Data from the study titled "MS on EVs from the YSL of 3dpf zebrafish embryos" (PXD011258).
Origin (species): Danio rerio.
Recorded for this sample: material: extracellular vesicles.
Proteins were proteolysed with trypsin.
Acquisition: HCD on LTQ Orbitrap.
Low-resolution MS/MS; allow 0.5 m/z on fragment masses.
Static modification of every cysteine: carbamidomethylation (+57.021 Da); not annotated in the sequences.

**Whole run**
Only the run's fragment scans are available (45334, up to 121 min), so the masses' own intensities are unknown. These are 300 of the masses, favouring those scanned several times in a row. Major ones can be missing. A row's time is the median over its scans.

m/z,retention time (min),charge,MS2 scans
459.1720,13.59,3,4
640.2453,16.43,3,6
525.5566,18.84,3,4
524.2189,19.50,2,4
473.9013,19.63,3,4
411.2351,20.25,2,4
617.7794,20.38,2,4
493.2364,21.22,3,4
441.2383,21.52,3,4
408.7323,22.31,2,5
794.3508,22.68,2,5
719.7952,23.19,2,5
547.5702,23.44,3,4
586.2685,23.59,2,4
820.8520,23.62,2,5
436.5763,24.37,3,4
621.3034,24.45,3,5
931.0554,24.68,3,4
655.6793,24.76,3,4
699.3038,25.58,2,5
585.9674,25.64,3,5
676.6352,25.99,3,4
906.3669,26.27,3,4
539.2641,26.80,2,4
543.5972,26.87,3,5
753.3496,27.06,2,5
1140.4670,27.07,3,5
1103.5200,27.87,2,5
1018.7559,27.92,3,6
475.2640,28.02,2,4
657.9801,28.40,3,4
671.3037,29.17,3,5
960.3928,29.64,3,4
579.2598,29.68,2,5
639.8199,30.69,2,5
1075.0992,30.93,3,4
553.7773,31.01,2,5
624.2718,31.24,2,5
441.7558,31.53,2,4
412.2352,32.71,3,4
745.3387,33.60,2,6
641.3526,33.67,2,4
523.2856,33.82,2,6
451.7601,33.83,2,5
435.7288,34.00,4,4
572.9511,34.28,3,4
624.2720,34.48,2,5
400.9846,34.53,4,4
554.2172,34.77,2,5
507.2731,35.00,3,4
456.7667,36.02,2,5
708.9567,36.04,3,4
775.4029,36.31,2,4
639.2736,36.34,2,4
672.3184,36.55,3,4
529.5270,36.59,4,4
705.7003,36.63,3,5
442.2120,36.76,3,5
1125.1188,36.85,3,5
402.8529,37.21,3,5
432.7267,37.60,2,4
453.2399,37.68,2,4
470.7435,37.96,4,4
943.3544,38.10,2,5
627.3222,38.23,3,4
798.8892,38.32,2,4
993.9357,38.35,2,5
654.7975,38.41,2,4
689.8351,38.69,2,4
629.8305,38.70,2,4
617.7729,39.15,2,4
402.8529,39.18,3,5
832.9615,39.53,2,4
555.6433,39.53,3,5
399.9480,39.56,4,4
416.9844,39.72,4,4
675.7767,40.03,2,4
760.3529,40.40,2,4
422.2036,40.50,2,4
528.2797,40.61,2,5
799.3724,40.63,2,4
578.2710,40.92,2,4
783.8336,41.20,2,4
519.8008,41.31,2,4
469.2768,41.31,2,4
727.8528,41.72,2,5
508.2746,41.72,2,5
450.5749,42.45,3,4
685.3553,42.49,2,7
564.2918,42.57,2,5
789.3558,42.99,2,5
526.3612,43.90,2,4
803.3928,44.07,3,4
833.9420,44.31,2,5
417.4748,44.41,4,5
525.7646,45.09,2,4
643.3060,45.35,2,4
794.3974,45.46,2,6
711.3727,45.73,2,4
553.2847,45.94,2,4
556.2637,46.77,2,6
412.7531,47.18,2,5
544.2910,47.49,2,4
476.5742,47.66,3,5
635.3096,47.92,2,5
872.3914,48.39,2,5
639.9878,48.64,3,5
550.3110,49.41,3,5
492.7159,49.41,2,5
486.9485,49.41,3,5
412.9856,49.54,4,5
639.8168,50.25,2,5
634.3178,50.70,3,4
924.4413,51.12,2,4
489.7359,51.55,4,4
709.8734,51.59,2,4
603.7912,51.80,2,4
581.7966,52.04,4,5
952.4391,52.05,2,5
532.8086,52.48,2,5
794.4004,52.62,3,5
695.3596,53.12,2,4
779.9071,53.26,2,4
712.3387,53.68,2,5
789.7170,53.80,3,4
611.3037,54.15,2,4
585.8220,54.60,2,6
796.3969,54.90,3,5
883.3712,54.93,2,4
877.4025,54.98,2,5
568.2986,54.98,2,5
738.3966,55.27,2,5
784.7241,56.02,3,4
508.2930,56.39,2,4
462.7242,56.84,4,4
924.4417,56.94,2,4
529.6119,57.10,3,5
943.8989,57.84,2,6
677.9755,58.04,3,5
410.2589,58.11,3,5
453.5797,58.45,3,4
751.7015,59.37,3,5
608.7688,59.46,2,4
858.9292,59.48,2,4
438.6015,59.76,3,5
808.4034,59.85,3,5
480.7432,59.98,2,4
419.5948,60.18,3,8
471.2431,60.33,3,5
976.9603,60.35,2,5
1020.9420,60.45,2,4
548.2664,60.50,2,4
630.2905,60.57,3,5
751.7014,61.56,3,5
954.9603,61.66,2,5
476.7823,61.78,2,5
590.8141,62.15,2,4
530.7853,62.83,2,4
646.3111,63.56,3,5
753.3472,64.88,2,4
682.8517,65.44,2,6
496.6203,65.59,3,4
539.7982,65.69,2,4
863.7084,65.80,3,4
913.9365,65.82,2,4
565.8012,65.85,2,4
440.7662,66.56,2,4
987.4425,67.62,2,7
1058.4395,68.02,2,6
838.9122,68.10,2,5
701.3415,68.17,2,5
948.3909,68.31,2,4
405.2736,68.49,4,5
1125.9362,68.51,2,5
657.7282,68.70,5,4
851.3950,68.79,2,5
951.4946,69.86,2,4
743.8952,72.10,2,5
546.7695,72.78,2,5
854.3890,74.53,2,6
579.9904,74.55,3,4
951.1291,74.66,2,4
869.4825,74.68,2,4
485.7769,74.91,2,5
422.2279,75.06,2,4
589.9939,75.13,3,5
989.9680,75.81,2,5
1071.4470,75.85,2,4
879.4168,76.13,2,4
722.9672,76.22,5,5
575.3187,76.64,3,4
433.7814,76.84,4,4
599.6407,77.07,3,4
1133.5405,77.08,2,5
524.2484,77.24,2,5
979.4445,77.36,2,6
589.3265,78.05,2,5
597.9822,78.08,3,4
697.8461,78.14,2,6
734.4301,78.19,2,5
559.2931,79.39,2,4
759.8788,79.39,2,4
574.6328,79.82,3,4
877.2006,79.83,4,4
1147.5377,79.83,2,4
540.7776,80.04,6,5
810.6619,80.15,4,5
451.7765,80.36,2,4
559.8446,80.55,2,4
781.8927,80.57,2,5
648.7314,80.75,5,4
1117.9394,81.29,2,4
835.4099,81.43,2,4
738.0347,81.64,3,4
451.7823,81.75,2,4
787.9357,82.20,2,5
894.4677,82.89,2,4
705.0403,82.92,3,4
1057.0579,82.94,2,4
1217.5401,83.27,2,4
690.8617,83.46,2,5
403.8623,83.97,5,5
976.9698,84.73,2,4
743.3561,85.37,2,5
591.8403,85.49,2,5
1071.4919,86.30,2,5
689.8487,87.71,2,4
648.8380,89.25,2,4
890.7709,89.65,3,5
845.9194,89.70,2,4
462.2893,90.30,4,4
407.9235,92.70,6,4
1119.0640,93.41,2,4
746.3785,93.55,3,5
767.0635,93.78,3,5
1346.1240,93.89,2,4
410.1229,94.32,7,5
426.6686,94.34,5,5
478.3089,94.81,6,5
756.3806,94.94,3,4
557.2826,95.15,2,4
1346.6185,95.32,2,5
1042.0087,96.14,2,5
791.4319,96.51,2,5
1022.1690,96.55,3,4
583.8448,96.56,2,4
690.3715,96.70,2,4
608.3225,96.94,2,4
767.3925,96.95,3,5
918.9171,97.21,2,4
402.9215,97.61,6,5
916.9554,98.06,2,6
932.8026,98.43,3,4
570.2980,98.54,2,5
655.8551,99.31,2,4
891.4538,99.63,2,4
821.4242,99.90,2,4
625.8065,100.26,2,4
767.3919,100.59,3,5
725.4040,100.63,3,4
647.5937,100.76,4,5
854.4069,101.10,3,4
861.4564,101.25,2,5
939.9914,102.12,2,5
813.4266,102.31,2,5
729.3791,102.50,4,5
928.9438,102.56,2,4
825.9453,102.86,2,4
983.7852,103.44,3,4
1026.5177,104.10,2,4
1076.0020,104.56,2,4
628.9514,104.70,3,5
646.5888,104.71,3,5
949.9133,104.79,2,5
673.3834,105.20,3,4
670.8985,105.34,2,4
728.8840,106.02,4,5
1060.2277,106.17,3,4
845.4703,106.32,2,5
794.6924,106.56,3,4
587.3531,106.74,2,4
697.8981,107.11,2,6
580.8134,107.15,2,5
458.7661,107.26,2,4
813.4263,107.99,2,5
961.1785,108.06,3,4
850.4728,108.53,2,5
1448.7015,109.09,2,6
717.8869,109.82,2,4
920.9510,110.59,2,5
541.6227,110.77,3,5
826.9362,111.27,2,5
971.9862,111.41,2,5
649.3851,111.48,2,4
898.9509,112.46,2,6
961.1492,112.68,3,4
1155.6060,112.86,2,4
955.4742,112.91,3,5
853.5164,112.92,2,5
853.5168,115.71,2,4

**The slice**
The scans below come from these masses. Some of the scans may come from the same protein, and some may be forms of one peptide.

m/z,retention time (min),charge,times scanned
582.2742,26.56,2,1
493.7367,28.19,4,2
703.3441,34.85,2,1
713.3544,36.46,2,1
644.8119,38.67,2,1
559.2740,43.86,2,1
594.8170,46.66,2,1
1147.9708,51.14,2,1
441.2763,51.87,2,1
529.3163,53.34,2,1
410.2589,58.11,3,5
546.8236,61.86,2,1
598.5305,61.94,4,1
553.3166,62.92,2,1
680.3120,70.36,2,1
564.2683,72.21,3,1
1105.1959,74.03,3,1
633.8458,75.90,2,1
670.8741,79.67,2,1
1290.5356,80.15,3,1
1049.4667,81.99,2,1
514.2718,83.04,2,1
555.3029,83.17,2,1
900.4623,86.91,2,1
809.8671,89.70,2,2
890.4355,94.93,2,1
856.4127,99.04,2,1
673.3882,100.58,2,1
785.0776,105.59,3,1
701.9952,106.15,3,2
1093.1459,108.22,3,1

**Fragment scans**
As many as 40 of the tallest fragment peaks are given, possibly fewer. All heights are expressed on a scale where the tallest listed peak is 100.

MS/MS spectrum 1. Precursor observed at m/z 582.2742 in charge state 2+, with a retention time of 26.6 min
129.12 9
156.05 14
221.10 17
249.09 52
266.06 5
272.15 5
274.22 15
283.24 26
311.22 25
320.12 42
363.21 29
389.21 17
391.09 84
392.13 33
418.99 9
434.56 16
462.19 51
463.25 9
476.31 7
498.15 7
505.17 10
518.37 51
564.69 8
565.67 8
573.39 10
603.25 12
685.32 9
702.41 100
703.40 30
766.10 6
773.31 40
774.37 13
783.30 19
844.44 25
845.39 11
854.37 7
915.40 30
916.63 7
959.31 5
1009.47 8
Annotation:
* 274.22 = y2
* 389.21 = y3
* 702.41 = y6
* 773.31 = y7
* 844.44 = y8
* 915.40 = y9
* 249.09 = b2
* 320.12 = b3
* 391.09 = b4
* 462.19 = b5
* 685.32 = y6-NH3
* 221.10 = a2
* 363.21 = a4
* 573.39 = prec-H2O++
* 463.25 = b5 M+1
* 703.40 = y6 M+1
* 774.37 = y7 M+1
* 845.39 = y8 M+1
Suggested sequence: [-17.0265]-QHAAAPTDDRV
Certainty: near certain, 99%

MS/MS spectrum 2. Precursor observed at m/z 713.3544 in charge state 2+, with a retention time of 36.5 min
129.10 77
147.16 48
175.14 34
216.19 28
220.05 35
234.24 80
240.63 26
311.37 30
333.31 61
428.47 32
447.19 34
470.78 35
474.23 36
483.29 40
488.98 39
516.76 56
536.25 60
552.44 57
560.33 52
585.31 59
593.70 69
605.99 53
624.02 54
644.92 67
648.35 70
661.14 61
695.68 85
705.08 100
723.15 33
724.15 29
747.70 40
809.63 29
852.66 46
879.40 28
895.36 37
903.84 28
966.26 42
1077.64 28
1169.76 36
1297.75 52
Annotation:
* 147.16 = y1
* 234.24 = y2
* 333.31 = y3
* 879.40 = y8
* 1297.75 = y11
* 483.29 = b8++
* 129.10 = y1-H2O
* 216.19 = y2-H2O
Suggested sequence: KECEAYALQVSK
Certainty: near certain, 99%

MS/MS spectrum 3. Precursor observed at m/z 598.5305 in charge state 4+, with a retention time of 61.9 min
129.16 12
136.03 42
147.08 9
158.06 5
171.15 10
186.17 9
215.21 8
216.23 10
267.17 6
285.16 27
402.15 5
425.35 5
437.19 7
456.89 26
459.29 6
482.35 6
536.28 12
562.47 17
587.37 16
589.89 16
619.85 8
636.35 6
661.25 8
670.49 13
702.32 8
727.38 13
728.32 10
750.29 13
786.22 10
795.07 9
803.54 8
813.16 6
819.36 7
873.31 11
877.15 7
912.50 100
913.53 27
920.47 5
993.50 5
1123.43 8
Annotation:
* 147.08 = y1
* 536.28 = y4
* 402.15 = y6++
* 873.31 = y7
* 437.19 = y7++
* 562.47 = y9++
* 619.85 = y10++
* 670.49 = y11++
* 727.38 = y12++
* 186.17 = b3++
* 587.37 = b5
* 750.29 = b6
* 129.16 = y1-H2O
* 661.25 = y11-H2O++
* 482.35 = b4-H2O
* 819.36 = b7-H2O
* 920.47 = b8-H2O
* 786.22 = b14-H2O++
* 136.03 = immonium Y
Suggested sequence: KIEESYSTNTDSYAEHFIEK
Certainty: near certain, 99%

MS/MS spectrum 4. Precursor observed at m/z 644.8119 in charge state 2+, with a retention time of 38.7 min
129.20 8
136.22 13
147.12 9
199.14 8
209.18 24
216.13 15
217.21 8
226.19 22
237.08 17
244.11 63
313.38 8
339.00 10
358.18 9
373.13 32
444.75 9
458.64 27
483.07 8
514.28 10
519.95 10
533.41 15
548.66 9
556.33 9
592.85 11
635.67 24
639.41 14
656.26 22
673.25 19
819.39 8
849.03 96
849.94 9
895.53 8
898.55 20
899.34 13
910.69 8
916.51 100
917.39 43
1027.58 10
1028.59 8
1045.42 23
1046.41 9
Annotation:
* 147.12 = y1
* 358.18 = y3
* 656.26 = y6
* 819.39 = y7
* 916.51 = y8
* 458.64 = y8++
* 373.13 = b3
* 639.41 = y6-NH3
* 673.25 = b6-NH3
* 216.13 = a2
* 226.19 = y2-H2O or b2-H2O
* 244.11 = y2 or b2
* 1045.42 = b9 or y9
* 635.67 = prec-H2O++
* 917.39 = y8 M+1
Suggested sequence: NEEPYGQLNPK
Certainty: near certain, 99%

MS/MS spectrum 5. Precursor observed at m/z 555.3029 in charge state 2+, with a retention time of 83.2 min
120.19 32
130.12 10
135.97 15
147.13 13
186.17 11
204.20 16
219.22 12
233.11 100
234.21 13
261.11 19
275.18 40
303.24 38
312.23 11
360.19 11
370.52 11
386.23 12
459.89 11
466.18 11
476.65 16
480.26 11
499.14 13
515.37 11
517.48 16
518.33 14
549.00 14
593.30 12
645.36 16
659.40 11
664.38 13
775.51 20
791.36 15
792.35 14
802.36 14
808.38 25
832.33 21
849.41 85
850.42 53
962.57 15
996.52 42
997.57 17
Annotation:
* 147.13 = y1
* 275.18 = y2
* 664.38 = y5
* 849.41 = y7
* 996.52 = y8
* 261.11 = b2
* 593.30 = b5
* 130.12 = y1-NH3
* 386.23 = y3-H2O
* 233.11 = a2
* 120.19 = immonium F
* 850.42 = y7 M+1
* 997.57 = y8 M+1
Suggested sequence: LFGQFLEQK
Certainty: near certain, 99%

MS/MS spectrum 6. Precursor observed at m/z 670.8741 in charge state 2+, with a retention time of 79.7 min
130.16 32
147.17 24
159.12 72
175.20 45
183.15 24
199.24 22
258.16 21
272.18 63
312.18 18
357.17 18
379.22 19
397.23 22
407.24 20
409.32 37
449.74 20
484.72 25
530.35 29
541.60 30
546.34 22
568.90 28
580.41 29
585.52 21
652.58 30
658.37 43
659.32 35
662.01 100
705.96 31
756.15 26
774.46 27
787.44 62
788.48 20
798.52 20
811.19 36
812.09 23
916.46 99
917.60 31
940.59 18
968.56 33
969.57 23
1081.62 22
Annotation:
* 175.20 = y1
* 530.35 = y4
* 658.37 = y5
* 787.44 = y6
* 916.46 = y7
* 312.18 = b3
* 449.74 = y7-H2O++
* 407.24 = b4-H2O
* 397.23 = a4
* 662.01 = prec-H2O++
* 788.48 = y6 M+1
* 917.60 = y7 M+1
Suggested sequence: [-17.0265]-QISIEEKEILR
Certainty: near certain, 99%

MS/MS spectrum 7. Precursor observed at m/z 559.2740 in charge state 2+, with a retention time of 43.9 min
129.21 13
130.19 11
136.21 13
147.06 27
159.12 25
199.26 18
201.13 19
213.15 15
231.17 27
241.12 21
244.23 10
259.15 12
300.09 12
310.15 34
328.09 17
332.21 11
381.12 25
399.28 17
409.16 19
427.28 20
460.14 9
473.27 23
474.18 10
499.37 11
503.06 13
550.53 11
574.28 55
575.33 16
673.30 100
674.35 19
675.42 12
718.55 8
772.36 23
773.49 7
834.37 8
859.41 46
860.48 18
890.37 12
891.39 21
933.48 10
Annotation:
* 147.06 = y1
* 310.15 = y2
* 473.27 = y3
* 574.28 = y4
* 673.30 = y5
* 772.36 = y6
* 859.41 = y7
* 259.15 = b2
* 241.12 = b2-H2O
* 328.09 = b3-H2O
* 231.17 = a2
* 550.53 = prec-H2O++
* 575.33 = y4 M+1
* 674.35 = y5 M+1
* 773.49 = y6 M+1
* 860.48 = y7 M+1
Suggested sequence: EESVVTYYK
Certainty: near certain, 99%

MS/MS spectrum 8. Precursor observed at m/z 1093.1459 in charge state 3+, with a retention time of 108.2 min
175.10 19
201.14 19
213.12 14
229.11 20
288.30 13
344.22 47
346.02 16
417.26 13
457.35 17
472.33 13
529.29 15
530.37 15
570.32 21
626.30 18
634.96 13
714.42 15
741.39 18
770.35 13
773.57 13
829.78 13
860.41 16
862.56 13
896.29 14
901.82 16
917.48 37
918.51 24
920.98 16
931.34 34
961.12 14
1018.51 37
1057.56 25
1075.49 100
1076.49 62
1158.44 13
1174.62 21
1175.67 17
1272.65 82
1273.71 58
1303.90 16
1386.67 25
Annotation:
* 175.10 = y1
* 288.30 = y2
* 529.29 = y4
* 860.41 = y7
* 917.48 = y8
* 1018.51 = y9
* 1075.49 = y10
* 1174.62 = y11
* 229.11 = b2
* 344.22 = b3
* 457.35 = b4
* 626.30 = y5-H2O
* 741.39 = y6-H2O
* 1057.56 = y10-H2O
* 201.14 = a2
* 918.51 = y8 M+1
* 1076.49 = y10 M+1
* 1175.67 = y11 M+1
Suggested sequence: DLDINEDMGFYQCQGTSEVGTGTDDIQLR
Certainty: very likely, 90%

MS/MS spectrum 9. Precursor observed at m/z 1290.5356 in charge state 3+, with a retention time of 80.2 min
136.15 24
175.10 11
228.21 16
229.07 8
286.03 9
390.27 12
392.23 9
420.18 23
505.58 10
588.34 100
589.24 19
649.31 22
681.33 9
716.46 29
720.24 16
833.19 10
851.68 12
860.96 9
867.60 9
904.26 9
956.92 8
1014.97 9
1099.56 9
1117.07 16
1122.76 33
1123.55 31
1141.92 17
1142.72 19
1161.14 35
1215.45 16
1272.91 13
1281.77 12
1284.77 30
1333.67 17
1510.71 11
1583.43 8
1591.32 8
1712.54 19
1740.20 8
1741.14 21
Annotation: no assignments
Suggested sequence: not identified

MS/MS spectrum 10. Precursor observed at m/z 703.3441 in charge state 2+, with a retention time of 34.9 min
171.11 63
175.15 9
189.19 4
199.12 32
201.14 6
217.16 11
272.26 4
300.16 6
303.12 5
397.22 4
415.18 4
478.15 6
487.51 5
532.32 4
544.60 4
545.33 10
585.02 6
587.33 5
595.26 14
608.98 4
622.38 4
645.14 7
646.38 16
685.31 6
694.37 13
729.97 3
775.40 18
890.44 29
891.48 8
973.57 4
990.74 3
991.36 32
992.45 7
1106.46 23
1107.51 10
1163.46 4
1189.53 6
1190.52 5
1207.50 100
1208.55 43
Annotation:
* 175.15 = y1
* 303.12 = y2
* 545.33 = y4
* 646.38 = y5
* 775.40 = y6
* 890.44 = y7
* 991.36 = y8
* 1106.46 = y9
* 1207.50 = y10
* 199.12 = b2
* 300.16 = b3
* 415.18 = b4
* 973.57 = y8-H2O
* 1189.53 = y10-H2O
* 595.26 = y10-H2O++
* 397.22 = b4-H2O
* 171.11 = a2
* 272.26 = a3
* 694.37 = prec-H2O++
* 891.48 = y7 M+1
* 992.45 = y8 M+1
* 1107.51 = y9 M+1
* 1208.55 = y10 M+1
Suggested sequence: VVTDTDETELQR
Certainty: near certain, 99%

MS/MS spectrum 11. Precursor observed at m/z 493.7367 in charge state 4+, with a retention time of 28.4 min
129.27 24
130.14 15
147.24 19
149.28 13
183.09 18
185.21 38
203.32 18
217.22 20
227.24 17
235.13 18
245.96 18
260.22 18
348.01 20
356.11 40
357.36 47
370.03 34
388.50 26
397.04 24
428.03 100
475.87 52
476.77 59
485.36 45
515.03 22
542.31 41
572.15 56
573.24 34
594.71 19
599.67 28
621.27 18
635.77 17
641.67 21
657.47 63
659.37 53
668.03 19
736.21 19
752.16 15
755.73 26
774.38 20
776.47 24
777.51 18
Annotation:
* 147.24 = y1
* 260.22 = y2
* 357.36 = y3
* 428.03 = y4
* 515.03 = y5
* 572.15 = y6
* 659.37 = y7
* 774.38 = y8
* 370.03 = b6++
* 542.31 = b9++
* 599.67 = b10++
* 657.47 = b11++
Suggested sequence: RKPDEINDDDDSGSAPLK
Certainty: near certain, 99%

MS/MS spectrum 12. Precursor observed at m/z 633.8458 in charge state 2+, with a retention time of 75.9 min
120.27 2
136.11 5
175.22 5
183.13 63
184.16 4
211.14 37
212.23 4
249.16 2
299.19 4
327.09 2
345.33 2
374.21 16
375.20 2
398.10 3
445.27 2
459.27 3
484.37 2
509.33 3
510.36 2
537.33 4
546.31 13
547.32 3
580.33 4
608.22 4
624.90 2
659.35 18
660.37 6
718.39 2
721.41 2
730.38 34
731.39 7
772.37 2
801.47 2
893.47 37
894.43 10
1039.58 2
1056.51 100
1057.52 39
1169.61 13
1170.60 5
Annotation:
* 175.22 = y1
* 459.27 = y4
* 546.31 = y5
* 659.35 = y6
* 730.38 = y7
* 893.47 = y8
* 1056.51 = y9
* 1169.61 = y10
* 211.14 = b2
* 374.21 = b3
* 537.33 = b4
* 608.22 = b5
* 721.41 = b6
* 1039.58 = y9-NH3
* 183.13 = a2
* 509.33 = a4
* 580.33 = a5
* 136.11 = immonium Y
* 375.20 = b3 M+1
* 547.32 = y5 M+1
* 660.37 = y6 M+1
* 731.39 = y7 M+1
* 894.43 = y8 M+1
* 1057.52 = y9 M+1
* 1170.60 = y10 M+1
Suggested sequence: PIYYALSNAVR
Certainty: near certain, 99%

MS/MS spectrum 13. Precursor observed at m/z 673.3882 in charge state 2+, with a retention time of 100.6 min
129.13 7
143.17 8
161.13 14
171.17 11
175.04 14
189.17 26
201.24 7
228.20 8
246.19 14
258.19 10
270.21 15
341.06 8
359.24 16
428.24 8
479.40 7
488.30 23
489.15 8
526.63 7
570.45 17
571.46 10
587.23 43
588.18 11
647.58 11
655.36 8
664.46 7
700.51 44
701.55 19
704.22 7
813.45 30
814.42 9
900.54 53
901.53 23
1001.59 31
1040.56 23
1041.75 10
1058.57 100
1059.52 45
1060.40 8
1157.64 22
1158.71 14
Annotation:
* 175.04 = y1
* 246.19 = y2
* 359.24 = y3
* 488.30 = y4
* 587.23 = y5
* 700.51 = y6
* 813.45 = y7
* 900.54 = y8
* 1001.59 = y9
* 1058.57 = y10
* 1157.64 = y11
* 189.17 = b2
* 228.20 = y2-H2O
* 1040.56 = y10-H2O
* 270.21 = b3-H2O
* 428.24 = b5-H2O
* 161.13 = a2
* 570.45 = y11-H2O++ or y5-NH3
* 664.46 = prec-H2O++
* 489.15 = y4 M+1
* 588.18 = y5 M+1
* 701.55 = y6 M+1
* 814.42 = y7 M+1
* 901.53 = y8 M+1
* 1041.75 = y10-H2O M+1
* 1059.52 = y10 M+1
* 1158.71 = y11 M+1
Suggested sequence: STVGTSLLVELAR
Certainty: near certain, 99%

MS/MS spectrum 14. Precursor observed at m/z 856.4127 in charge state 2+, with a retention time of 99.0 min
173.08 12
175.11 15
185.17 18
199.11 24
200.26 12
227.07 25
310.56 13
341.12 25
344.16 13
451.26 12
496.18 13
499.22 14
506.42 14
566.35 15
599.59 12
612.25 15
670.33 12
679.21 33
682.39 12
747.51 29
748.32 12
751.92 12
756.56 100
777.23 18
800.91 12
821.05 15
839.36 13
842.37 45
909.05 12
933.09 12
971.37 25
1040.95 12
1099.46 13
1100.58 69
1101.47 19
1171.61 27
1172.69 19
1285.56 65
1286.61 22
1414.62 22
Annotation:
* 175.11 = y1
* 451.26 = y3
* 566.35 = y4
* 679.21 = y5
* 842.37 = y6
* 971.37 = y7
* 1100.58 = y8
* 1171.61 = y9
* 1285.56 = y10
* 1414.62 = y11
* 756.56 = y12++
* 612.25 = b6
* 747.51 = y12-H2O++
* 173.08 = a2
* 1101.47 = y8 M+1
* 1172.69 = y9 M+1
* 1286.61 = y10 M+1
Suggested sequence: LSPENAEEYIDYLR
Certainty: near certain, 99%

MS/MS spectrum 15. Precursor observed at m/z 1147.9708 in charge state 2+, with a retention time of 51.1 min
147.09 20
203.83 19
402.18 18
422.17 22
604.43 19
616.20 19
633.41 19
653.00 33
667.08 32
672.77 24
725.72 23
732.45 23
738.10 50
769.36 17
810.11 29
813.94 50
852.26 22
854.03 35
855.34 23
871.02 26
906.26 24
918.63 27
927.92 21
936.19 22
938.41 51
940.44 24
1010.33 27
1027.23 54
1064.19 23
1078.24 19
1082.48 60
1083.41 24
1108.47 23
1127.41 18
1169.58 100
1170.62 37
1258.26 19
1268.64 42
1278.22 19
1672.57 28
Annotation:
* 147.09 = y1
* 604.43 = y5
* 938.41 = y9
* 1082.48 = y11
* 1169.58 = y12
* 1268.64 = y13
* 1672.57 = y16
* 918.63 = y17++
* 738.10 = b7
* 1027.23 = b9
* 1108.47 = b10-H2O
* 1083.41 = y11 M+1
* 1170.62 = y12 M+1
Suggested sequence: ADTGDYDCEVSGSGGYGENTIK
Certainty: very likely, 90%

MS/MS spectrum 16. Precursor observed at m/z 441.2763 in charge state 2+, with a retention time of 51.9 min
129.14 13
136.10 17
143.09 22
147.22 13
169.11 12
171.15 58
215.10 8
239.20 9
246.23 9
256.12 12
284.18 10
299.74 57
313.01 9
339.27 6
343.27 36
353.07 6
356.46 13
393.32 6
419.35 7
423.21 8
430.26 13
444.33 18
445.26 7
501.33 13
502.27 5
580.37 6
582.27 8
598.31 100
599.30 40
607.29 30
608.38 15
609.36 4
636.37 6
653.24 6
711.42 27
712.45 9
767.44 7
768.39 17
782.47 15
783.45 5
Annotation:
* 147.22 = y1
* 246.23 = y2
* 343.27 = y3
* 430.26 = y4
* 501.33 = y5
* 598.31 = y6
* 299.74 = y6++
* 711.42 = y7
* 356.46 = y7++
* 782.47 = y8
* 171.15 = b2
* 284.18 = b3
* 636.37 = b7
* 129.14 = y1-H2O
* 580.37 = y6-H2O
* 143.09 = a2
* 256.12 = a3
* 502.27 = y5 M+1
* 599.30 = y6 M+1
* 712.45 = y7 M+1
* 783.45 = y8 M+1
Suggested sequence: VALPASPVK
Certainty: near certain, 99%

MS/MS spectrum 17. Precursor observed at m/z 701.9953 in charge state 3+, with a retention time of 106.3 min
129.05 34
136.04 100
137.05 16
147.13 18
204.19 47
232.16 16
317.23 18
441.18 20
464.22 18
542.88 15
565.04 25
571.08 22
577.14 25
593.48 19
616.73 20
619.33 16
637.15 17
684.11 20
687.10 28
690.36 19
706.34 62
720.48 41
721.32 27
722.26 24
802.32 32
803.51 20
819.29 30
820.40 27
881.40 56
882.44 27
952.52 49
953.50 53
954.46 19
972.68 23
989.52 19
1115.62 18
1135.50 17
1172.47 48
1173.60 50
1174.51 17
Annotation:
* 147.13 = y1
* 204.19 = y2
* 317.23 = y3
* 464.22 = y4
* 721.32 = y6
* 881.40 = y7
* 441.18 = y7++
* 952.52 = y8
* 1115.62 = y9
* 1172.47 = y10
* 232.16 = b4++
* 577.14 = b5
* 706.34 = b6
* 819.29 = b7
* 989.52 = b9
* 129.05 = y1-H2O
* 802.32 = b7-NH3
* 1135.50 = b10-NH3
* 136.04 = immonium Y
* 803.51 = b7-NH3 M+1
* 882.44 = y7 M+1
Suggested sequence: VM[+15.9949]TDNELLGYACEQFLGK
Certainty: near certain, 99%

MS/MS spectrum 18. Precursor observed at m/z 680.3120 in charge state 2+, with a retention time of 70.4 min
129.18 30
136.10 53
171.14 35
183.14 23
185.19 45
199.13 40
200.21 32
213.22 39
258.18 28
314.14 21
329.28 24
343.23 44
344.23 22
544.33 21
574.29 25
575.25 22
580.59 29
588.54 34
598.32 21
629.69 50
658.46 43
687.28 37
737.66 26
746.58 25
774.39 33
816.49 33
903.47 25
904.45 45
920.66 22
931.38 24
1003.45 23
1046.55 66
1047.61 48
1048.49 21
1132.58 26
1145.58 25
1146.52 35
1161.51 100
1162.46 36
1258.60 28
Annotation:
* 574.29 = y4
* 687.28 = y5
* 816.49 = y6
* 931.38 = y7
* 1046.55 = y8
* 1161.51 = y9
* 1258.60 = y10
* 629.69 = y10++
* 199.13 = b2
* 314.14 = b3
* 544.33 = b5
* 343.23 = y2-H2O
* 171.14 = a2
* 1047.61 = y8 M+1
* 1162.46 = y9 M+1
Suggested sequence: TPDDDELNVWR
Certainty: near certain, 99%

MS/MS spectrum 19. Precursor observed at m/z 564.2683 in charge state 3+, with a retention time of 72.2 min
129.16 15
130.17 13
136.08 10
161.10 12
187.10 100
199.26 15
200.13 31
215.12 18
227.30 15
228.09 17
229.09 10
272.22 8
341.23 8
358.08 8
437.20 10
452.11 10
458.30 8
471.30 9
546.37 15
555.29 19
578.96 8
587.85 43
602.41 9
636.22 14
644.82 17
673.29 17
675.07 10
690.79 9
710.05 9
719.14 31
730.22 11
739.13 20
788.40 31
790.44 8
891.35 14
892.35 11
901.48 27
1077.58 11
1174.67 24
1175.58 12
Annotation:
* 546.37 = y4
* 790.44 = y6
* 891.35 = y7
* 1077.58 = y8
* 1174.67 = y9
* 587.85 = y9++
* 644.82 = y10++
* 739.13 = y12++
* 215.12 = b2
* 272.22 = b3
* 901.48 = b8
* 129.16 = y1-H2O
* 578.96 = y9-H2O++
* 187.10 = a2
* 136.08 = immonium Y
* 1175.58 = y9 M+1
Suggested sequence: TLGMNPWTDEHYVK
Certainty: near certain, 99%

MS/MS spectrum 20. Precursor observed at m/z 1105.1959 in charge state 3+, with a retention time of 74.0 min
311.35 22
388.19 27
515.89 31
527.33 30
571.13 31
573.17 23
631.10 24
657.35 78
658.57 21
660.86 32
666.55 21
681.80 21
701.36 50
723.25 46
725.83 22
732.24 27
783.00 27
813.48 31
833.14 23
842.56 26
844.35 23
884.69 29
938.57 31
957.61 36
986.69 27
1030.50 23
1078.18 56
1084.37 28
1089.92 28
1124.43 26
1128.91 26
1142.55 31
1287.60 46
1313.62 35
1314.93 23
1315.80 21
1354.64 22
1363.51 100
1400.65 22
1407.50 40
Annotation:
* 844.35 = y7
* 1030.50 = y9
* 515.89 = y9++
* 573.17 = y10++
* 1078.18 = y21++
* 1128.91 = y22++
* 1314.93 = y26++
* 1363.51 = y27++
* 938.57 = y28+++
* 1142.55 = b25++
* 571.13 = b7-H2O
* 657.35 = y12++ or b15++
* 957.61 = y18++ or b21++
* 1313.62 = y12 or b15
* 1354.64 = y27-NH3++ or y27-H2O++
* 1400.65 = y13 or b16
Suggested sequence: GGN[+0.9840]GNTSPSGDITPGSPSTDISPADGEETVVLKR
Certainty: likely, 70%
Alternative assignments: GGNGN[+0.9840]TSPSGDITPGSPSTDISPADGEETVVLKR - long shot, 15%

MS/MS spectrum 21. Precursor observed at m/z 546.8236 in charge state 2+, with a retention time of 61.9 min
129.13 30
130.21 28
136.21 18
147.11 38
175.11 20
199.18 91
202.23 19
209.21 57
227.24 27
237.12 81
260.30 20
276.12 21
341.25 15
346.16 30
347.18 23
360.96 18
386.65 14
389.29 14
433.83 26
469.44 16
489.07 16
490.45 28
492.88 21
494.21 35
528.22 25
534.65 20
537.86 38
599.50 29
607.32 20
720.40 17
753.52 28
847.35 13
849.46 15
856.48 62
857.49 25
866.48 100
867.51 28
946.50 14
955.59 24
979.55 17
Annotation:
* 147.11 = y1
* 276.12 = y2
* 389.29 = y3
* 599.50 = y5
* 856.48 = y8
* 955.59 = y9
* 237.12 = b2
* 494.21 = b5
* 946.50 = b9
* 129.13 = y1-H2O
* 469.44 = y9-H2O++
* 209.21 = a2
* 537.86 = prec-H2O++
* 857.49 = y8 M+1
Suggested sequence: HVSGIPILEK
Certainty: near certain, 99%

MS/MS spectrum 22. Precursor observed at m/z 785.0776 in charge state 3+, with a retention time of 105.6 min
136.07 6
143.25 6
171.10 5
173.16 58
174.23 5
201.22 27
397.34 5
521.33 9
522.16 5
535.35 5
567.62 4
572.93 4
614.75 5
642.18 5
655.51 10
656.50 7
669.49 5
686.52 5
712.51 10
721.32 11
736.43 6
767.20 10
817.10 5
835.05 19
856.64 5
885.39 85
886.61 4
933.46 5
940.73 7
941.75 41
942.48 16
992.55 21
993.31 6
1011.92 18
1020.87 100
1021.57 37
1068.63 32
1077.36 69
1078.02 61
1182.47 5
Annotation:
* 521.33 = y4
* 885.39 = y14++
* 941.75 = y15++
* 1020.87 = y17++
* 1077.36 = y18++
* 201.22 = b2
* 686.52 = b7
* 173.16 = a2
* 1011.92 = y17-H2O++ or y17-NH3++
* 136.07 = immonium Y
Suggested sequence: SILGTLTVEQIYQDRDQFAR
Certainty: very likely, 90%

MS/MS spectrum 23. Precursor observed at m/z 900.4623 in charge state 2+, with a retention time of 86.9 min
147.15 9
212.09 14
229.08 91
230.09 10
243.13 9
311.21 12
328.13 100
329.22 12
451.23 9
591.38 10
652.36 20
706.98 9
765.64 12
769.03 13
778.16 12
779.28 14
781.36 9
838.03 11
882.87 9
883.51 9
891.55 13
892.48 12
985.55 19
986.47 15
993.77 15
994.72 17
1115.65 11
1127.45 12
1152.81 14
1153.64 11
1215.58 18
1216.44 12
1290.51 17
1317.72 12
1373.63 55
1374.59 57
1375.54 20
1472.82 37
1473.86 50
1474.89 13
Annotation:
* 147.15 = y1
* 652.36 = y6
* 765.64 = y7
* 985.55 = y9
* 1215.58 = y11
* 1373.63 = y13
* 1472.82 = y14
* 229.08 = b2
* 328.13 = b3
* 243.13 = y2-NH3
* 212.09 = b2-NH3
* 311.21 = b3-NH3
* 891.55 = prec-H2O++
* 986.47 = y9 M+1
* 1216.44 = y11 M+1
* 1374.59 = y13 M+1
Suggested sequence: NNVVGTTEGYLAYSAIK
Certainty: near certain, 99%

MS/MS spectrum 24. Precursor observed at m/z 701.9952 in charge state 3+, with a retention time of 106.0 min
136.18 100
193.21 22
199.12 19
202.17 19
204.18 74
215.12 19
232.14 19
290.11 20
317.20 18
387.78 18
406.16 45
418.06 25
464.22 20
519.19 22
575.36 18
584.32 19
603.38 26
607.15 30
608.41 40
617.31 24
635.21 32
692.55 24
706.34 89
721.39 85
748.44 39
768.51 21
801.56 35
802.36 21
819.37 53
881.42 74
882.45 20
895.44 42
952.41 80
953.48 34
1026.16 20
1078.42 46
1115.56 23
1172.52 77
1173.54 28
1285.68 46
The same precursor as scan 17 and at about the same time. The peaks in common include that scan's y2, y3, y4, y6, y7, y8, y9 and y10.
Annotation:
* 204.18 = y2
* 317.20 = y3
* 464.22 = y4
* 721.39 = y6
* 881.42 = y7
* 952.41 = y8
* 1115.56 = y9
* 1172.52 = y10
* 1285.68 = y11
* 232.14 = b4++
* 706.34 = b6
* 819.37 = b7
* 692.55 = b12++
* 575.36 = y5-NH3
* 603.38 = b11-H2O++
* 136.18 = immonium Y
* 882.45 = y7 M+1
* 953.48 = y8 M+1
* 1173.54 = y10 M+1
Suggested sequence: VM[+15.9949]TDNELLGYACEQFLGK
Certainty: near certain, 99%

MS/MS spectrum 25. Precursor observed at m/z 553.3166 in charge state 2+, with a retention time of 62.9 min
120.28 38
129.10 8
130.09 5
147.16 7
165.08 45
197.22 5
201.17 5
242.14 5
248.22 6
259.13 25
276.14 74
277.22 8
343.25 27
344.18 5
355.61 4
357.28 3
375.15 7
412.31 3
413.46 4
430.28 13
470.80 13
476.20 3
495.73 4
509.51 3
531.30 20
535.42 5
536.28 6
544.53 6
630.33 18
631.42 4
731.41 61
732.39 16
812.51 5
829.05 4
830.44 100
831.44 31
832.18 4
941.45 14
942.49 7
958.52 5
Annotation:
* 147.16 = y1
* 343.25 = y3
* 430.28 = y4
* 531.30 = y5
* 630.33 = y6
* 731.41 = y7
* 830.44 = y8
* 958.52 = y9
* 276.14 = b2
* 375.15 = b3
* 476.20 = b4
* 129.10 = y1-H2O
* 412.31 = y4-H2O
* 812.51 = y8-H2O
* 470.80 = y9-H2O++
* 259.13 = b2-NH3
* 248.22 = a2
* 941.45 = b9-H2O or y9-NH3
* 544.53 = prec-H2O++
* 631.42 = y6 M+1
* 732.39 = y7 M+1
* 831.44 = y8 M+1
Suggested sequence: FQVTVTSPVK
Certainty: near certain, 99%

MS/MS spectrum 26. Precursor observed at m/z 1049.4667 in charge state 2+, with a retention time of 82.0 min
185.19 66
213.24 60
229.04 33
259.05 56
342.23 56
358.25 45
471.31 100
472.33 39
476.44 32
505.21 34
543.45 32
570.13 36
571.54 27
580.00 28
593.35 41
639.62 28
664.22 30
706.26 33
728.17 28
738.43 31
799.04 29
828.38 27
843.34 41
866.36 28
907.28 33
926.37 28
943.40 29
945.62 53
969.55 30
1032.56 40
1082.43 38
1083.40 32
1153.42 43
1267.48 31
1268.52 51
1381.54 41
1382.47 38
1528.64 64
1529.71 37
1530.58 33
Annotation:
* 593.35 = y5
* 706.26 = y6
* 866.36 = y7
* 1082.43 = y9
* 1153.42 = y10
* 1267.48 = y11
* 1381.54 = y12
* 1528.64 = y13
* 943.40 = y16++
* 213.24 = b2
* 342.23 = b3
* 471.31 = b4
* 570.13 = b5
* 945.62 = b8
* 185.19 = a2
* 472.33 = b4 M+1
* 1083.40 = y9 M+1
* 1382.47 = y12 M+1
* 1529.71 = y13 M+1
Suggested sequence: LVEEVFNNATDCLSDEDK
Certainty: near certain, 99%

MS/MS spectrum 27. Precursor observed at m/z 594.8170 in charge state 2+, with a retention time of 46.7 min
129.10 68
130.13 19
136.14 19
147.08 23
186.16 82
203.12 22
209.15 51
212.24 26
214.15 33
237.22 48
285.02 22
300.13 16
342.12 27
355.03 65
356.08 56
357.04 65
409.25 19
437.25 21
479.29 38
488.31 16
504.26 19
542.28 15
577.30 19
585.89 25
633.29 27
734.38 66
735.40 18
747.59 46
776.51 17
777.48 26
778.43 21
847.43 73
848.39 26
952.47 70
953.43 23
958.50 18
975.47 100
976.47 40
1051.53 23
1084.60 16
Annotation:
* 147.08 = y1
* 952.47 = y8
* 1051.53 = y9
* 237.22 = b2
* 437.25 = b4
* 129.10 = y1-H2O
* 209.15 = a2
* 409.25 = a4
* 585.89 = prec-H2O++
* 136.14 = immonium Y
* 953.43 = y8 M+1
Suggested sequence: HVAEVLEYTK
Certainty: very likely, 85%

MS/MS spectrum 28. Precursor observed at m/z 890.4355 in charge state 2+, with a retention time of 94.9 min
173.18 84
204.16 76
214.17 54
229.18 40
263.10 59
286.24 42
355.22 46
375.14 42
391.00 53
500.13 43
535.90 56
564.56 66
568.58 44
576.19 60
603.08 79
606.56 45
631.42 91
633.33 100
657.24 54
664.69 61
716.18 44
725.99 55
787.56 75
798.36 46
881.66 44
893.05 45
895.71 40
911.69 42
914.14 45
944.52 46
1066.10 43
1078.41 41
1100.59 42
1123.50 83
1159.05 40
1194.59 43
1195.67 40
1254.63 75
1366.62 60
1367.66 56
Annotation:
* 204.16 = y2
* 576.19 = y6
* 633.33 = y7
* 1123.50 = y11
* 1194.59 = y12
* 1366.62 = y14
* 173.18 = b2
* 286.24 = b3
* 657.24 = b7
* 881.66 = prec-H2O++
* 1195.67 = y12 M+1
* 1367.66 = y14 M+1
Suggested sequence: TAIQTAAMDMLGGSEVGK
Certainty: very likely, 90%

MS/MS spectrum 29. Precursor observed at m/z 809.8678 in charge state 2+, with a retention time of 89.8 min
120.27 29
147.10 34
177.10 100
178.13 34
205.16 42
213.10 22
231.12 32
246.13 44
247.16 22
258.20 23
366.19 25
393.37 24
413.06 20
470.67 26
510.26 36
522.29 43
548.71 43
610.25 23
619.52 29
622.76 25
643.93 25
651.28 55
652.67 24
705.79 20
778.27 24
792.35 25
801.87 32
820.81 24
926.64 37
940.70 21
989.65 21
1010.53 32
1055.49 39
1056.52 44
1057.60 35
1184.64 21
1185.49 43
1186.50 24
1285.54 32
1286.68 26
Annotation:
* 147.10 = y1
* 246.13 = y2
* 393.37 = y3
* 522.29 = y4
* 651.28 = y5
* 926.64 = y7
* 1055.49 = y8
* 1184.64 = y9
* 1285.54 = y10
* 205.16 = b2
* 177.10 = a2
* 120.27 = immonium F
* 1286.68 = y10 M+1
Suggested sequence: GFETEEQFEEFVK
Certainty: near certain, 99%

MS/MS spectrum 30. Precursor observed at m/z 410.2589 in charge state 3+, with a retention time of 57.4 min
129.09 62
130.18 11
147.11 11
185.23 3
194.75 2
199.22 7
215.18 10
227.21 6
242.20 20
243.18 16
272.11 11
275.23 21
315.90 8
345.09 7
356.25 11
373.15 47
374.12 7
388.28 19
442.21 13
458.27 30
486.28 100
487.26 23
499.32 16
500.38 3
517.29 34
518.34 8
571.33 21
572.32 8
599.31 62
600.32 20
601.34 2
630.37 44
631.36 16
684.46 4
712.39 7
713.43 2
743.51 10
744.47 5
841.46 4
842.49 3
Annotation:
* 147.11 = y1
* 275.23 = y2
* 388.28 = y3
* 517.29 = y4
* 630.37 = y5
* 315.90 = y5++
* 242.20 = b2
* 599.31 = b5
* 712.39 = b6
* 841.46 = b7
* 129.09 = y1-H2O
* 499.32 = y4-H2O
* 500.38 = y4-H2O M+1
* 518.34 = y4 M+1
* 600.32 = b5 M+1
* 631.36 = y5 M+1
* 713.43 = b6 M+1
Suggested sequence: KLKTQLELQK
Certainty: near certain, 99%

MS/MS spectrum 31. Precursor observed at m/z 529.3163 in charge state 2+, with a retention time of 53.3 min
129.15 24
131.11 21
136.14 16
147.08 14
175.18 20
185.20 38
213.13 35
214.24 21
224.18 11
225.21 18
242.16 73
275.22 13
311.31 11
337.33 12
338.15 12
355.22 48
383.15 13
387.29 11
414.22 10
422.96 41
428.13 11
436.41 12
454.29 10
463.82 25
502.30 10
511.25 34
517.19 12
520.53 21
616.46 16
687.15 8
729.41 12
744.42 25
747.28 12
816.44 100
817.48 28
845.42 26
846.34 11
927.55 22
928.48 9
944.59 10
Annotation:
* 147.08 = y1
* 275.22 = y2
* 517.19 = y4
* 616.46 = y5
* 729.41 = y6
* 816.44 = y7
* 944.59 = y8
* 242.16 = b2
* 129.15 = y1-H2O
* 387.29 = y3-NH3
* 927.55 = y8-NH3
* 224.18 = b2-H2O
* 225.21 = b2-NH3
* 520.53 = prec-H2O++
* 817.48 = y7 M+1
* 928.48 = y8-NH3 M+1
Suggested sequence: IQSLVLEQK
Certainty: near certain, 98%

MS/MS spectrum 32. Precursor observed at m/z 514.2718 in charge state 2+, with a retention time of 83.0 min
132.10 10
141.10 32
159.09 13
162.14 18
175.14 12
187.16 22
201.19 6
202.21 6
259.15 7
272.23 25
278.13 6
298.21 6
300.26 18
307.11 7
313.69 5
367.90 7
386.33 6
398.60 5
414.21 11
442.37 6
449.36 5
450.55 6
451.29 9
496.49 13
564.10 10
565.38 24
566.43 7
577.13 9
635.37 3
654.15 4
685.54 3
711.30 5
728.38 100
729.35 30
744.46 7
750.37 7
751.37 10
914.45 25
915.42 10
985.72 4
Annotation:
* 175.14 = y1
* 451.29 = y3
* 565.38 = y4
* 728.38 = y5
* 914.45 = y6
* 300.26 = b2
* 711.30 = y5-NH3
* 272.23 = a2
* 159.09 = immonium W
* 566.43 = y4 M+1
* 729.35 = y5 M+1
* 915.42 = y6 M+1
Suggested sequence: LWYNYLR
Certainty: near certain, 99%

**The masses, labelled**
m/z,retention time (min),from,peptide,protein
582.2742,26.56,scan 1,[-17.0265]-QHAAAPTDDRV,plp2b
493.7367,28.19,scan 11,RKPDEINDDDDSGSAPLK,bsg
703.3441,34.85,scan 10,VVTDTDETELQR,eif2s1b
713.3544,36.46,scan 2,KECEAYALQVSK,mtrex
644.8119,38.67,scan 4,NEEPYGQLNPK,pi4k2a
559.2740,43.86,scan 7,EESVVTYYK,mtrex
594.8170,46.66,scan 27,HVAEVLEYTK,eif2s1b
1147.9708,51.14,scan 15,ADTGDYDCEVSGSGGYGENTIK,f11r.1
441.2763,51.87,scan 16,VALPASPVK,slc2a3a
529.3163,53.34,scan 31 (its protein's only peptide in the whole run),IQSLVLEQK,rpz4 (rests on one peptide)
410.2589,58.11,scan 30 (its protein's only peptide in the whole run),KLKTQLELQK,zcchc14 (rests on one peptide)
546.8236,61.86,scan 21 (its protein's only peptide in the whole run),HVSGIPILEK,si:ch211-210c8.6 (rests on one peptide)
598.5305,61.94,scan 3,KIEESYSTNTDSYAEHFIEK,bsg
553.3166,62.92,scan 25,FQVTVTSPVK,f11r.1
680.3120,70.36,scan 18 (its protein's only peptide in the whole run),TPDDDELNVWR,crp2 (rests on one peptide)
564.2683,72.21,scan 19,TLGMNPWTDEHYVK,tfr1a
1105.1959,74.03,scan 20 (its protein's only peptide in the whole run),GGN[+0.9840]GNTSPSGDITPGSPSTDISPADGEETVVLKR (uncertain),slc7a5 (rests on one peptide)
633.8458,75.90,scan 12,PIYYALSNAVR,apobb.2
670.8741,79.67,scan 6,[-17.0265]-QISIEEKEILR,flot2a
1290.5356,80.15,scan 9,unknown,-
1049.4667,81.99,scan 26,LVEEVFNNATDCLSDEDK,mtrex
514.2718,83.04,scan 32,LWYNYLR,xab2
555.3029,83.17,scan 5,LFGQFLEQK,dao.1
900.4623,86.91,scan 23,NNVVGTTEGYLAYSAIK,tfr1a
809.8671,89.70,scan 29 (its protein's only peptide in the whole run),GFETEEQFEEFVK,abca3b (rests on one peptide)
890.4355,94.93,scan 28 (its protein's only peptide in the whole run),TAIQTAAMDMLGGSEVGK,hsdl2 (rests on one peptide)
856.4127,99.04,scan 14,LSPENAEEYIDYLR,xab2
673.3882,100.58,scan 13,STVGTSLLVELAR,tfr1a
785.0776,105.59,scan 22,SILGTLTVEQIYQDRDQFAR,a variant or close relative of flot2a
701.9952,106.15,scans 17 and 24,VM[+15.9949]TDNELLGYACEQFLGK,flot2a
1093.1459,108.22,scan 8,DLDINEDMGFYQCQGTSEVGTGTDDIQLR,bsg

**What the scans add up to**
- Scans 2, 7 and 26: 3 peptides of Exosome RNA helicase MTR4 (mtrex, Q6P7X6). These scans cover residues 390-401, 412-429 and 613-621 of its 1034 residues.
- Scans 3, 8 and 11: 3 peptides of Basigin (bsg, A0A0R4ICR8). These scans cover residues 180-199, 297-325 and 357-374 of its 392 residues.
- Scans 6, 17, 22 and 24: 3 peptides of Flotillin-2a (flot2a, Q98TZ8) or of its close relatives.
- Scans 10 and 27: 2 peptides of Eukaryotic translation initiation factor 2 subunit 1 (eif2s1b, Q9I9E9). These scans cover residues 114-123 and 277-288 of its 315 residues.
- Scans 13, 19 and 23: 3 peptides of Transferrin receptor protein 1 (tfr1a, Q5MPX4). These scans cover residues 175-188, 203-219 and 418-430 of its 770 residues.
- Scans 14 and 32: 2 peptides of Pre-mRNA-splicing factor SYF1 (xab2, Q1LY92). These scans cover residues 65-71 and 170-183 of its 851 residues.
- Scans 15 and 25: 2 peptides of F11 receptor, tandem duplicate 1 isoform X1 (f11r.1, A0AC58JHH1). These scans cover residues 19-28 and 94-115 of its 308 residues.